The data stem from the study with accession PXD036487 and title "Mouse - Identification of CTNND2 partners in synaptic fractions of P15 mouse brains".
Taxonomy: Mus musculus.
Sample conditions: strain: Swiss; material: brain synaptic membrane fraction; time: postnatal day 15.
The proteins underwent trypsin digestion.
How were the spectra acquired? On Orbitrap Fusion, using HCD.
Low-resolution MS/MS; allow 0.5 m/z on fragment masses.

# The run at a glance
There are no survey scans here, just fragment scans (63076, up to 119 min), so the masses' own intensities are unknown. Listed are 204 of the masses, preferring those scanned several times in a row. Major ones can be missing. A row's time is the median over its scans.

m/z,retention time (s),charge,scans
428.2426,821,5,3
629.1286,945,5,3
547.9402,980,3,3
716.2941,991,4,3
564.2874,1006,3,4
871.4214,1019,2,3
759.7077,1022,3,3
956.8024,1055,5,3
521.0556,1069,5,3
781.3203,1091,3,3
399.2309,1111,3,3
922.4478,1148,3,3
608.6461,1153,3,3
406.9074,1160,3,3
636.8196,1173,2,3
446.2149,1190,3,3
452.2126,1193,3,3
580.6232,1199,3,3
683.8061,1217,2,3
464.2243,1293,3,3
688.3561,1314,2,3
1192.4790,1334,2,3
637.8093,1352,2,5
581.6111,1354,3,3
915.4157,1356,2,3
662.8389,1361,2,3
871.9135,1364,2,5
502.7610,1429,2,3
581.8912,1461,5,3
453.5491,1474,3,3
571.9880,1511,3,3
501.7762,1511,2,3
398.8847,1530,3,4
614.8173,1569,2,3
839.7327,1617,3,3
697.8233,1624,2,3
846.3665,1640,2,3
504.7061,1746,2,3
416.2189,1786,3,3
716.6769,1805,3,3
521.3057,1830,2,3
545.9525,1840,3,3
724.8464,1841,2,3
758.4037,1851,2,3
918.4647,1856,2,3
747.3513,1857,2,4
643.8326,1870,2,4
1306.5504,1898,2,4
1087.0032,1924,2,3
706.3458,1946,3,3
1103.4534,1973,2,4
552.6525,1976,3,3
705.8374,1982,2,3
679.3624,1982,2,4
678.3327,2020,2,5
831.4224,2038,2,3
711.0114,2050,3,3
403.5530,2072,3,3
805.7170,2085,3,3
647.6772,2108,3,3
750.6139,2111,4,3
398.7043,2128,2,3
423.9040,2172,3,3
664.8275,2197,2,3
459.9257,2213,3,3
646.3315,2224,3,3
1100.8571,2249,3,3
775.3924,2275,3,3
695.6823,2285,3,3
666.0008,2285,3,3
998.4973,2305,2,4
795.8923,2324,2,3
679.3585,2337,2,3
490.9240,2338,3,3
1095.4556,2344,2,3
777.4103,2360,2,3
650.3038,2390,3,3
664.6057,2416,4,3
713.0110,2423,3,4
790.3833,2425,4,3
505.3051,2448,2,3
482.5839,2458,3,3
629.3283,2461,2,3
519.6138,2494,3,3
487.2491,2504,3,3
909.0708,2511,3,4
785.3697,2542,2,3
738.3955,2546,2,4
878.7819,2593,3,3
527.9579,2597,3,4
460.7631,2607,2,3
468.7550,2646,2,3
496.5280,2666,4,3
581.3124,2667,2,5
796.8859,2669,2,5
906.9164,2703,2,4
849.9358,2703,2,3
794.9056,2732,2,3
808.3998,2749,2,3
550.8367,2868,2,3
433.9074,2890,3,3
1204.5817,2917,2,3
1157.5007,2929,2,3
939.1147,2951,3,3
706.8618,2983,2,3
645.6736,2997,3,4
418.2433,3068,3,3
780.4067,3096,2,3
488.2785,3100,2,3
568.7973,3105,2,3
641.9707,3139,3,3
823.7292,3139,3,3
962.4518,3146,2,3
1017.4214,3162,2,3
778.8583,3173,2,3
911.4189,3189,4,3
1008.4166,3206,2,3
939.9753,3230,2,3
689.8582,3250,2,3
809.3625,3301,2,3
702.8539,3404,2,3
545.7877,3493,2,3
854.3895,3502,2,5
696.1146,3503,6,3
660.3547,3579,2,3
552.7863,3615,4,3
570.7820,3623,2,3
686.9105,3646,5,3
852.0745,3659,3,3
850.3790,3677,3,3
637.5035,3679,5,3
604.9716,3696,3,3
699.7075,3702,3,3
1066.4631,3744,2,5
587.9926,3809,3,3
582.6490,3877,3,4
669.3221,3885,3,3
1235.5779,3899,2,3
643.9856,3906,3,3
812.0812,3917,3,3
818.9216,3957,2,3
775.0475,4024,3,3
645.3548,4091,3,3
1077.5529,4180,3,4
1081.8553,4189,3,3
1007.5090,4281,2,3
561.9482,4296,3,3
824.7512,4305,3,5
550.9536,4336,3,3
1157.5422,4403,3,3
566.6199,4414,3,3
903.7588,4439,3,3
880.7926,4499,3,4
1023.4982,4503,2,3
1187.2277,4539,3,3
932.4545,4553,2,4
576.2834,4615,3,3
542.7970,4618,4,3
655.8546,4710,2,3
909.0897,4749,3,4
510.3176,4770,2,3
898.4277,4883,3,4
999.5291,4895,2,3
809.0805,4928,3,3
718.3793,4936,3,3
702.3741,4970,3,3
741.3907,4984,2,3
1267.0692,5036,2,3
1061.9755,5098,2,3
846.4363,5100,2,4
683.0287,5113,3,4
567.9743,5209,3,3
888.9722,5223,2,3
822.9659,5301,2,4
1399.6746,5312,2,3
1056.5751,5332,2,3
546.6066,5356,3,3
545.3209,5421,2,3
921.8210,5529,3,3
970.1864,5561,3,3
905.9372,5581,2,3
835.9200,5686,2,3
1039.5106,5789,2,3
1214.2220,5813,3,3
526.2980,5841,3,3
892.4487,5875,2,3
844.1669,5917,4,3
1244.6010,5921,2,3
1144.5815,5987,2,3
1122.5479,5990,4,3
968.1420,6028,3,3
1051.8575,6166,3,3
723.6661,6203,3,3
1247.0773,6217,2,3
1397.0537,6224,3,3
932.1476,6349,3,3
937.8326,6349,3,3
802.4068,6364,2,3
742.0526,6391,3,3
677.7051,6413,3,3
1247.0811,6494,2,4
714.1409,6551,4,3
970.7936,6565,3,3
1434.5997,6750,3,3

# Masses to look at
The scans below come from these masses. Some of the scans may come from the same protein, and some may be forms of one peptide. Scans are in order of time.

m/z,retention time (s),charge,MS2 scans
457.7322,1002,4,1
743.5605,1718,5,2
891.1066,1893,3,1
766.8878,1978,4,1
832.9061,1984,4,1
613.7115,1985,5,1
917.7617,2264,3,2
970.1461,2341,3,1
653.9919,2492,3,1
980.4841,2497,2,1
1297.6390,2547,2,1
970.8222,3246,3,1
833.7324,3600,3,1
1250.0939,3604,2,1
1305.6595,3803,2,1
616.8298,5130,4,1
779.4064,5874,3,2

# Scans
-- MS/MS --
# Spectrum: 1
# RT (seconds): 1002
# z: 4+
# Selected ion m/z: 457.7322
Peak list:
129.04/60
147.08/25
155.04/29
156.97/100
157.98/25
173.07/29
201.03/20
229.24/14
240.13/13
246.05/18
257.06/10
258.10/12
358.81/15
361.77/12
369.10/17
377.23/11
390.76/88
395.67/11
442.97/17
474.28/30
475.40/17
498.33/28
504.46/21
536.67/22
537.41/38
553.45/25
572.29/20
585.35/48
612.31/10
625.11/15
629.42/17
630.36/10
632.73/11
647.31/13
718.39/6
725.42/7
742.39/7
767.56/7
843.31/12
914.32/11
Best match: KATVGQAEEATIDHTEK
Probability: 99%
From: A-kinase anchor protein 5 (Akap5, D3YVF0)
Peak labels:
129.04 y1-H2O
585.35 b6
147.08 y1
201.03 b4^2
629.42 y5
229.24 b5^2
258.10 y2-H2O or y4^2
843.31 y7
914.32 y8 or b9
377.23 y3
612.31 y5-NH3
725.42 y6-NH3
742.39 y6
767.56 b8-H2O

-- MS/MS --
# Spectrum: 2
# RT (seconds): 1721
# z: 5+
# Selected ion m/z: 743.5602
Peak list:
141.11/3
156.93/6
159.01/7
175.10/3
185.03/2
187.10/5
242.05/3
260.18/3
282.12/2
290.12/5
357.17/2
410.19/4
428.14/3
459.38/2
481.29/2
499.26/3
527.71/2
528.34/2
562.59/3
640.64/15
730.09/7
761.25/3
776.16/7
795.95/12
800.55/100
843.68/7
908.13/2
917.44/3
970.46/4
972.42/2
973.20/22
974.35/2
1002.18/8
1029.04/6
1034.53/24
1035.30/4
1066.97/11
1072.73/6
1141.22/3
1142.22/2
Best match: SVTSAAPPSPATTHQHSLEEPSNGIRESAPSGKDDR
Probability: 90%
From: A-kinase anchor protein 5 (Akap5, D3YVF0)
Peak labels:
1034.53 y29^3
1066.97 y30^3
159.01 a2
1072.73 y20^2
1029.04 y19^2
290.12 y2
187.10 b2
1141.22 y21^2
428.14 b5-H2O
761.25 y21^3
499.26 b6-H2O
175.10 y1
260.18 a3
972.42 y18^2
908.13 y17^2

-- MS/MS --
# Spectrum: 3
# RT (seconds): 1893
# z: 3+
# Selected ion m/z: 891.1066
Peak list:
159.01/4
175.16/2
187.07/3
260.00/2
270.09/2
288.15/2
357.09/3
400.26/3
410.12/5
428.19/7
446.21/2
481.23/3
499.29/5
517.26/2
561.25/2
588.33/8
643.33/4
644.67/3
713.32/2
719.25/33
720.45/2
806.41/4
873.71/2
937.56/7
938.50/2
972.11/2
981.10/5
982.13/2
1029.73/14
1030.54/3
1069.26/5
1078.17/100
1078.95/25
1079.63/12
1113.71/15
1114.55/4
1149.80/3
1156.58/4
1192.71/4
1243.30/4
Compared with scan 2, this peptide measures about 1042.47 Da lighter. Recurring here: scan 2's b2 and y1. Moved by the same mass, divided by the ion's charge: scan 2's y30^3 to 719.25 (y20^3 here).
Best match: SVTSAAPPSPATTHQHSLEEPSNGIR
Probability: 90%
From: A-kinase anchor protein 5 (Akap5, D3YVF0)
Peak labels:
1078.17 y20^2
719.25 y20^3
1113.71 y21^2
1029.73 y19^2
428.19 b5-H2O
937.56 y17^2
981.10 y18^2
499.29 b6-H2O
159.01 a2
643.33 y6
1243.30 y24^2
187.07 b2
357.09 b4-H2O
517.26 b6
446.21 b5
972.11 y18-H2O^2
175.16 y1

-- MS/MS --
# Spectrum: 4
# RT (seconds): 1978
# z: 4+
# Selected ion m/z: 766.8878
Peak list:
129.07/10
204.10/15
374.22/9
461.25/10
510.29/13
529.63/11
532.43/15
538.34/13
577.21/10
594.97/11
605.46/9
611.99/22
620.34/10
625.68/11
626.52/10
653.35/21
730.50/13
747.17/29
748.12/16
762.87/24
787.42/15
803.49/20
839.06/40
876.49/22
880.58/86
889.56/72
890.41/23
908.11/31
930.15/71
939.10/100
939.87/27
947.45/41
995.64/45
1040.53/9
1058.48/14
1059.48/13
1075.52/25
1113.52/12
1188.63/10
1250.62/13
Best match: RALSQAGEATAGHPEEATVIQAESQAKEGK
Probability: 90%
From: A-kinase anchor protein 5 (Akap5, D3YVF0)
Peak labels:
939.10 b19^2
880.58 b18-H2O^2
889.56 b18^2
930.15 b19-H2O^2
995.64 b20^2
947.45 y9
839.06 b17^2
908.11 y17^2
1075.52 y10
876.49 y8
803.49 b16^2
532.43 y5
204.10 y2
1058.48 y10-NH3
1250.62 b13
538.34 b5-H2O or y10^2
1113.52 b12
594.97 y11^2
1188.63 y11
461.25 y4
129.07 a1 or y1-H2O
1040.53 y20^2
374.22 y7^2

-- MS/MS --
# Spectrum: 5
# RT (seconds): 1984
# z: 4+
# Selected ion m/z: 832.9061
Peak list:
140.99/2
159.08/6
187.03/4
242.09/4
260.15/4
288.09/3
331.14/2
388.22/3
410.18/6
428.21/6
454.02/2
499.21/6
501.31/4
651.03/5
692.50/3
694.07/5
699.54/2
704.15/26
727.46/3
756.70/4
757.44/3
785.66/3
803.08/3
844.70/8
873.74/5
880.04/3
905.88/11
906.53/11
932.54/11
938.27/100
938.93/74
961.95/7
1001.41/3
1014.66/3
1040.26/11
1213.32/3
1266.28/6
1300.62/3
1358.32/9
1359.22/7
Compared with scan 2, this peptide measures about 385.17 Da lighter. Moved by the same mass, divided by the ion's charge: that scan's y20^2 to 880.04 (y17^2 here), y29^3 to 905.88 (y26^3 here), y30^3 to 938.27 (y27^3 here).
Best match: SVTSAAPPSPATTHQHSLEEPSN(+0.98)GIRESAPSGK
Probability: 85%
From: A-kinase anchor protein 5 (Akap5, D3YVF0)
Peak labels:
938.27 y27^3
932.54 y27-H2O^3 or y27-NH3^3
905.88 y26^3
1358.32 y26^2
844.70 y24^3
961.95 y28^3
159.08 a2
1266.28 y24^2
428.21 b5-H2O
499.21 b6-H2O
651.03 y13^2
260.15 a3
501.31 y10^2
288.09 b3
880.04 y17^2
1001.41 y10
1300.62 y13
388.22 y4

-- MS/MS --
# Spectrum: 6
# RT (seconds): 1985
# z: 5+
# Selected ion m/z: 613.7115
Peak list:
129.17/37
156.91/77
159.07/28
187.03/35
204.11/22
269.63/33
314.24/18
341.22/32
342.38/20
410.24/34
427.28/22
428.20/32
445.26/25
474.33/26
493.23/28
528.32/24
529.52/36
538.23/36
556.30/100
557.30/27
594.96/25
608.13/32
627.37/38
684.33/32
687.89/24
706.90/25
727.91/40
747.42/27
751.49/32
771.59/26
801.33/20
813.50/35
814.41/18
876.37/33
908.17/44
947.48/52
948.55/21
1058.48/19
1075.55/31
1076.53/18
Same neutral mass as scan 4, at another charge and at about the same time. The peaks in common include that scan's y2, y8, y9, y10, y11^2 and y17^2.
Best match: RALSQAGEATAGHPEEATVIQAESQAKEGK
Probability: 99%
From: A-kinase anchor protein 5 (Akap5, D3YVF0)
Peak labels:
556.30 b5
947.48 y9
908.17 y17^2
727.91 y21^3
627.37 b6
129.17 a1 or y1-H2O
538.23 y10^2 or b5-H2O
813.50 b8 or y24^3
410.24 b4-H2O
876.37 y8
341.22 b3
684.33 b7
751.49 y22^3
428.20 b4
1075.55 y10
493.23 b10^2 or b15^3
747.42 y7
474.33 y9^2
706.90 b21^3
594.96 y11^2
528.32 a5
204.11 y2
948.55 y9 iso1
1058.48 y10-NH3
314.24 b6^2
1076.53 y10 iso1

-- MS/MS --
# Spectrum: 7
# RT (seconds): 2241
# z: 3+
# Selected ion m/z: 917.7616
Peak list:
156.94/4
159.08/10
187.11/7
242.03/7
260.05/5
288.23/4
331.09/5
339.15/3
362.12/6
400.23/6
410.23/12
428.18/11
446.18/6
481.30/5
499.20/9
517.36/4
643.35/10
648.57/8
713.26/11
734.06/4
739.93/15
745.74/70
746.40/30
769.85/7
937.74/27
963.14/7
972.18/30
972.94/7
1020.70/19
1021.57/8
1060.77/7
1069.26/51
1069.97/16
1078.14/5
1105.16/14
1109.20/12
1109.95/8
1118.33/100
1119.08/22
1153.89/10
Best match: SVTSAAPPS(+79.97)PATTHQHSLEEPSNGIR
Probability: 50%
Competing matches: SVTSAAPPSPATTHQHS(+79.97)LEEPSNGIR - 25%
From: A-kinase anchor protein 5 (Akap5, D3YVF0), if the peptide is right
Peak labels, taking the likeliest candidate:
1118.33 y20^2
745.74 y20^3
972.18 y18-H3PO4^2
937.74 y17^2
1020.70 y19-H3PO4^2 or y18^2
1069.97 y19^2
739.93 y20-H2O^3
1109.20 y20-H2O^2
713.26 y20-H3PO4^3 or y19^3
428.18 b5-H2O
643.35 y6
1153.89 y21^2
159.08 a2
499.20 b6-H2O
648.57 y18-H3PO4^3
187.11 b2
446.18 b5
260.05 a3
517.36 b6

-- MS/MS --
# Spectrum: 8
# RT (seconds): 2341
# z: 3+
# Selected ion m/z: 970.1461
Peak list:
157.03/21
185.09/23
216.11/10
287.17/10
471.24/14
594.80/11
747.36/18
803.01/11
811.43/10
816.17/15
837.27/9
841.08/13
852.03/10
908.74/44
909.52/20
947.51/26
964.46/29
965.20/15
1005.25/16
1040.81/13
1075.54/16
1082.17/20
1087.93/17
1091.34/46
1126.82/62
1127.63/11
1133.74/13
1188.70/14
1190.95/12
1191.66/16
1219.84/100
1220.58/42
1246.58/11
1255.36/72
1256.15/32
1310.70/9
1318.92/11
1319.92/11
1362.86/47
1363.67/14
Compared with scan 6, the neutral mass is about 156.10 Da lighter. Shared peaks include that scan's y7, y9, y10 and y11^2. Shifted by that mass: that scan's b3 to 185.09 (b2 here), b6 to 471.24 (b5 here).
Best match: ALSQAGEATAGHPEEATVIQAESQAKEGK
Probability: 99%
From: A-kinase anchor protein 5 (Akap5, D3YVF0)
Peak labels:
1219.84 y24^2
1255.36 y25^2
1126.82 y22^2
1362.86 y27^2
1091.34 y21^2
908.74 y27^3 or b19-H2O^2
964.46 precursor-H2O^3
947.51 y9
185.09 b2
747.36 y7
1075.54 y10
1005.25 y19^2
1188.70 y11
471.24 b5
1040.81 y20^2
1190.95 y23^2
1246.58 y25-NH3^2 or y25-H2O^2
594.80 y11^2
811.43 b9-H2O or b17^2
852.03 b18-H2O^2
837.27 y25^3

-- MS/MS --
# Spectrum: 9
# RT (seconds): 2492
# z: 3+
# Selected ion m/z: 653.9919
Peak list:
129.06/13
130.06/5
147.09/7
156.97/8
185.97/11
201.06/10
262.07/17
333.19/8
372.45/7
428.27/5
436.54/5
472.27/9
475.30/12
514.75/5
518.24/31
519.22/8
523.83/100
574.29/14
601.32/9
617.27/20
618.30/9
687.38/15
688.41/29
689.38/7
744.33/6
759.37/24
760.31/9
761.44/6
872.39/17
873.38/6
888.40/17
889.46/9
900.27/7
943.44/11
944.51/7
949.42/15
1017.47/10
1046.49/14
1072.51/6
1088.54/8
Best match: KSGETALGQAEEAAVGQADK
Probability: 99%
From: A-kinase anchor protein 5 (Akap5, D3YVF0)
Peak labels:
518.24 y5
688.41 y7
759.37 y8
617.27 y6
888.40 y9
872.39 b9
262.07 y2
687.38 b7
574.29 b6
129.06 y1-H2O
475.30 a5
943.44 b10
1017.47 y10
889.46 y9 iso1
472.27 b10^2
618.30 y6 iso1
601.32 b12^2
760.31 y8 iso1
519.22 y5 iso1
1088.54 y11
333.19 y3
689.38 y7 iso1
147.09 y1
944.51 b10 iso1
873.38 b9 iso1
744.33 b8
1072.51 b11

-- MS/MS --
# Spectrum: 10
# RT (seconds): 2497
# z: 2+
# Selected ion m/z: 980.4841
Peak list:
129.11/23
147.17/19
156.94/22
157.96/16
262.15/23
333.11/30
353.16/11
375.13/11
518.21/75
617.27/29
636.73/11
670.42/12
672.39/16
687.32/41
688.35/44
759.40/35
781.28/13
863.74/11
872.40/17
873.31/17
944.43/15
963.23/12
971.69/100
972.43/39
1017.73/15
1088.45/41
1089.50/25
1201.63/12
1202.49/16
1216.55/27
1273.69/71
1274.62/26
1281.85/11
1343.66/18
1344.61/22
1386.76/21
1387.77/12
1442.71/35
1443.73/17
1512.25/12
The same neutral mass as scan 9, in a different charge state and at about the same time. Recurring here: that scan's y1, y2, y3, y5, y6, y7, y8 and y11.
Best match: KSGETALGQAEEAAVGQADK
Probability: 99%
From: A-kinase anchor protein 5 (Akap5, D3YVF0)
Peak labels:
971.69 precursor-H2O^2
518.21 y5
1273.69 y13
688.35 y7
687.32 b7
1088.45 y11
972.43 precursor-NH3^2
759.40 y8
1442.71 b15
333.11 y3
617.27 y6
1216.55 y12
1274.62 y13 iso1
1089.50 y11 iso1
129.11 y1-H2O
262.15 y2
1386.76 y14
147.17 y1
1343.66 b14
872.40 b9
1443.73 b15 iso1
672.39 b14^2
1387.77 y14 iso1
670.42 b7-NH3 or y7-H2O
1201.63 b12

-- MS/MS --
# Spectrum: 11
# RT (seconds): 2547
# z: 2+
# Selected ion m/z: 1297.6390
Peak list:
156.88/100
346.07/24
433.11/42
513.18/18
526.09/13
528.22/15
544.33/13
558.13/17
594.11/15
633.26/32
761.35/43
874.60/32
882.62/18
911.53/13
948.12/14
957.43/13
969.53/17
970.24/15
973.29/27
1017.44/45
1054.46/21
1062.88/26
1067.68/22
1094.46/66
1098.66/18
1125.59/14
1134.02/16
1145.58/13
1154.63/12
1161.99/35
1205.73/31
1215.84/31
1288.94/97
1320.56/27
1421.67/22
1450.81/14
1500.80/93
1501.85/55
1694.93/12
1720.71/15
Relative to scan 8, the neutral mass is about 314.15 Da lighter. Shifted by that mass, divided by the ion's charge: scan 8's y7 to 433.11 (y4 here), y9 to 633.26 (y6 here), y10 to 761.35 (y7 here), y11 to 874.60 (y8 here), y22^2 to 969.53 (y19^2 here).
Best match: ALSQAGEATAGHPEEATVIQAESQAK
Probability: 99%
From: A-kinase anchor protein 5 (Akap5, D3YVF0)
Peak labels:
156.88 a2
1288.94 precursor-H2O^2
1500.80 y14
1094.46 b12
1501.85 y14 iso1
1017.44 b21^2
761.35 y7
433.11 y4
1161.99 y23^2
633.26 y6
874.60 y8
1205.73 y24^2
973.29 y9
1320.56 b14
1062.88 y21^2
346.07 y3
1421.67 a15
969.53 y19^2
528.22 b6
1720.71 b18
957.43 b11
544.33 y5-H2O
1145.58 y11
1694.93 y16

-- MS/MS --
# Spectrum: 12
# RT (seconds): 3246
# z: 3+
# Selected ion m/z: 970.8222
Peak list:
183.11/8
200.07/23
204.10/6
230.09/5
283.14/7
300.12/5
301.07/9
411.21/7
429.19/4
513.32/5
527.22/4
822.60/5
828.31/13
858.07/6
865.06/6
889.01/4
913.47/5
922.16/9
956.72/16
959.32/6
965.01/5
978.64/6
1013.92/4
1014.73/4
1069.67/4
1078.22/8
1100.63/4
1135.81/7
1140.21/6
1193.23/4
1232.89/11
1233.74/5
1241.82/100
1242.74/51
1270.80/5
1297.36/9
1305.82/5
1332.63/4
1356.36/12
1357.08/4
Best match: AQTQPDDQAIQAGSTQGLQEGVLVRDGK
Probability: 99%
From: A-kinase anchor protein 5 (Akap5, D3YVF0)
Peak labels:
1241.82 y24^2
200.07 b2
828.31 y24^3
1356.36 y26^2
1232.89 y24-H2O^2
301.07 b3
922.16 y18^2
1078.22 y21^2
183.11 b2-NH3
411.21 b4-H2O
283.14 b3-H2O
1135.81 y22^2
978.64 y19^2
204.10 y2
858.07 y17^2
965.01 precursor-H2O^3
1305.82 y25^2
1270.80 y12
822.60 y16^2
1013.92 y20^2
1193.23 y23^2
1100.63 y10
429.19 b4

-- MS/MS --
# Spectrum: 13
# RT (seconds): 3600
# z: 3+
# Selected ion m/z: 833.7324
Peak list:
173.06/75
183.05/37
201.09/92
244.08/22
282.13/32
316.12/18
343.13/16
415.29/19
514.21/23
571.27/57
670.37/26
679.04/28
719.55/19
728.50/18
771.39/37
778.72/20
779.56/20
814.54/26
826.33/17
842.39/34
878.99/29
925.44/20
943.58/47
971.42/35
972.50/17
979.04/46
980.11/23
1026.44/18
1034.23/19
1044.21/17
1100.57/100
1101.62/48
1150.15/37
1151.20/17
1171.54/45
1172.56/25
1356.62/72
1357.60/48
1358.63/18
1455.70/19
Best match: VTVDQAEEATVGQAEEATVGHTEK
Probability: 99%
From: A-kinase anchor protein 5 (Akap5, D3YVF0)
Peak labels:
1100.57 y10 or y21^2
201.09 b2
173.06 a2
1356.62 y13
571.27 y5
1357.60 y13 iso1
943.58 y18^2
979.04 y19^2
1171.54 y11
183.05 b2-H2O
1150.15 y22^2
771.39 y7
971.42 y9
842.39 y8
282.13 b3-H2O
878.99 y17^2
679.04 y13^2
670.37 y6
814.54 y16^2
1172.56 y11 iso1
514.21 y4
778.72 y15^2
925.44 b9-H2O
1455.70 y14
415.29 b4
719.55 y14-H2O^2
728.50 y14^2
1026.44 b10-H2O
972.50 y9 iso1

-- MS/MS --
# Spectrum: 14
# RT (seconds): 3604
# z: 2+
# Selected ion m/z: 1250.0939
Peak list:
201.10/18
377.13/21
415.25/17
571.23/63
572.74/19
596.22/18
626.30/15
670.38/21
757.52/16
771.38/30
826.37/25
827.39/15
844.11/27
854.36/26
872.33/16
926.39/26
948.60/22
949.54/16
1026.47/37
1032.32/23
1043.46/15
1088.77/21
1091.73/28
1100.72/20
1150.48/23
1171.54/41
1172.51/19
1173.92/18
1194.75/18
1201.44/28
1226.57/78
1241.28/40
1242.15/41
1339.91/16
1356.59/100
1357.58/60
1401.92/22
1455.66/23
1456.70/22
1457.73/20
The same neutral mass as scan 13, in a different charge state and at about the same time. Recurring here: scan 13's b4, y5, y6, y7, y11, y13, y14 and y22^2.
Best match: VTVDQAEEATVGQAEEATVGHTEK
Probability: 90%
From: A-kinase anchor protein 5 (Akap5, D3YVF0)
Peak labels:
1356.59 y13
571.23 y5
1357.58 y13 iso1
1171.54 y11
1241.28 precursor-H2O^2
1026.47 b10-H2O
771.38 y7
854.36 b8-H2O
926.39 b9-NH3
1455.66 y14
1150.48 y22^2
1456.70 y14 iso1
670.38 y6
377.13 y3
1172.51 y11 iso1
596.22 b6-H2O
201.10 b2
415.25 b4
872.33 b8
1043.46 y20^2

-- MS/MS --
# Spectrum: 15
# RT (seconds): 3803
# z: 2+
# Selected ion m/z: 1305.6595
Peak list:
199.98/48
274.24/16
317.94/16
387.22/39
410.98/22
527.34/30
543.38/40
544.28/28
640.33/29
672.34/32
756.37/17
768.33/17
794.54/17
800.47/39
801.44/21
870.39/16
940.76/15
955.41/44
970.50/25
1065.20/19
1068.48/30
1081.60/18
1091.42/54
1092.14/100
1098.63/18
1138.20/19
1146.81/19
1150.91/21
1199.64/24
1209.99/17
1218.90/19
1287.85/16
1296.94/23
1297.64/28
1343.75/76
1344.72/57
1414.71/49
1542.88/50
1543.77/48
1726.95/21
Relative to scan 12, this peptide measures about 300.14 Da lighter. Recurring here: that scan's b2. Moved by the same mass, divided by the ion's charge: scan 12's y10 to 800.47 (y7 here), y12 to 970.50 (y9 here), y24^2 to 1091.42 (y21^2 here).
Best match: AQTQPDDQAIQAGSTQGLQEGVLVR
Probability: 99%
From: A-kinase anchor protein 5 (Akap5, D3YVF0)
Peak labels:
1343.75 y13
1344.72 y13 iso1
1091.42 y21^2
1542.88 y15
1414.71 y14
1543.77 y15 iso1
199.98 b2
955.41 b9
543.38 y5
800.47 y7
387.22 y3
672.34 y6
1068.48 b10
1297.64 precursor-NH3^2
970.50 y9
1199.64 y11
1296.94 precursor-H2O^2
801.44 y7 iso1
1726.95 y17
1146.81 y22-H2O^2
1098.63 y10
1081.60 y10-NH3
756.37 b7
274.24 y2

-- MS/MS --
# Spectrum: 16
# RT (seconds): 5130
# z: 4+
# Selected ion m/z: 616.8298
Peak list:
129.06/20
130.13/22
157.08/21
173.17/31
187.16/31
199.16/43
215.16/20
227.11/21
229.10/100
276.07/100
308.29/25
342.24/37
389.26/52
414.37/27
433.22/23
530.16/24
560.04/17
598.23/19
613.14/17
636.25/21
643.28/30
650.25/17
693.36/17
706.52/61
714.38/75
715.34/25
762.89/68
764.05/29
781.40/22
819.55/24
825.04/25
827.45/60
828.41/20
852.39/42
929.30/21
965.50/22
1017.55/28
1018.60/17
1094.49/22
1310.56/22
Best match: RM(+15.99)EPIAIIITDTEISEFDVKK
Probability: 99%
From: A-kinase anchor protein 5 (Akap5, D3YVF0)
Peak labels:
276.07 a2
714.38 b6
762.89 y13^2
706.52 y12^2
827.45 b7
852.39 y7
643.28 b5
414.37 b7^2
715.34 b6 iso1
819.55 y14^2
530.16 b4
433.22 b3
1094.49 y9
965.50 y8
130.13 y1-NH3
1310.56 y11
636.25 y5
828.41 b7 iso1
129.06 a1 or y1-H2O
598.23 y10^2

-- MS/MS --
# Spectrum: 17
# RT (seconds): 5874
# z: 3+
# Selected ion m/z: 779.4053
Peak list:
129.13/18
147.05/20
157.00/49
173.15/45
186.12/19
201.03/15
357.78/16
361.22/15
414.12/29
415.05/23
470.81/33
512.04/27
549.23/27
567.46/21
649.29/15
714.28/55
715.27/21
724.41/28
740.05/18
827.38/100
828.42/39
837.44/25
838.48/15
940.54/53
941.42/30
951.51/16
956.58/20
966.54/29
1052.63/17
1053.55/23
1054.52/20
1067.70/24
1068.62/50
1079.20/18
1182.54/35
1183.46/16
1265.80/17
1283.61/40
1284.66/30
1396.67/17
Against scan 16, this peptide measures about 128.10 Da lighter. Recurring here: scan 16's b6, b7 and b7^2. Moved by the same mass: that scan's y7 to 724.41 (y6 here), y8 to 837.44 (y7 here), y9 to 966.54 (y8 here), y11 to 1182.54 (y10 here).
Best match: RM(+15.99)EPIAIIITDTEISEFDVK
Probability: 99%
From: A-kinase anchor protein 5 (Akap5, D3YVF0)
Peak labels:
827.38 b7
714.28 b6
940.54 b8
1283.61 y11
828.42 b7 iso1
1182.54 y10
470.81 b8^2
1284.66 y11 iso1
941.42 b8 iso1
966.54 y8
414.12 b7^2
724.41 y6
837.44 y7
1067.70 y9
1053.55 b9
715.27 b6 iso1
147.05 y1
129.13 a1 or y1-H2O
1396.67 y12
357.78 b6^2
1183.46 y10 iso1
838.48 y7 iso1
361.22 y3

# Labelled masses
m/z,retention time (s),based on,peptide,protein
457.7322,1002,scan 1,KATVGQAEEATIDHTEK,Akap5
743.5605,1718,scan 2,SVTSAAPPSPATTHQHSLEEPSNGIRESAPSGKDDR,Akap5
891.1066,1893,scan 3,SVTSAAPPSPATTHQHSLEEPSNGIR,Akap5
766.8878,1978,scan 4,RALSQAGEATAGHPEEATVIQAESQAKEGK,Akap5
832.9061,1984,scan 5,SVTSAAPPSPATTHQHSLEEPSN(+0.98)GIRESAPSGK,Akap5
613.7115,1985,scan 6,RALSQAGEATAGHPEEATVIQAESQAKEGK,Akap5
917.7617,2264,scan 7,SVTSAAPPS(+79.97)PATTHQHSLEEPSNGIR (only a guess),"Akap5, if the peptide is right"
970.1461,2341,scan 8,ALSQAGEATAGHPEEATVIQAESQAKEGK,Akap5
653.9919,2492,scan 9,KSGETALGQAEEAAVGQADK,Akap5
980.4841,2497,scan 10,KSGETALGQAEEAAVGQADK,Akap5
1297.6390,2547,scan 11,ALSQAGEATAGHPEEATVIQAESQAK,Akap5
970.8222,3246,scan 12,AQTQPDDQAIQAGSTQGLQEGVLVRDGK,Akap5
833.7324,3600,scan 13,VTVDQAEEATVGQAEEATVGHTEK,Akap5
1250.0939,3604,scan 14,VTVDQAEEATVGQAEEATVGHTEK,Akap5
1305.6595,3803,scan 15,AQTQPDDQAIQAGSTQGLQEGVLVR,Akap5
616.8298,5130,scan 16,RM(+15.99)EPIAIIITDTEISEFDVKK,Akap5
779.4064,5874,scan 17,RM(+15.99)EPIAIIITDTEISEFDVK,Akap5

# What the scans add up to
- Scans 1, 2, 3, 4, 5, 6, 8, 9, 10, 11, 12, 13, 14, 15, 16 and 17: 13 peptides of A-kinase anchor protein 5 (Akap5, D3YVF0). These scans cover residues 158-185, 254-289, 298-347, 377-393, 515-538 and 652-672 of its 745 residues. Scan 7 may belong here too.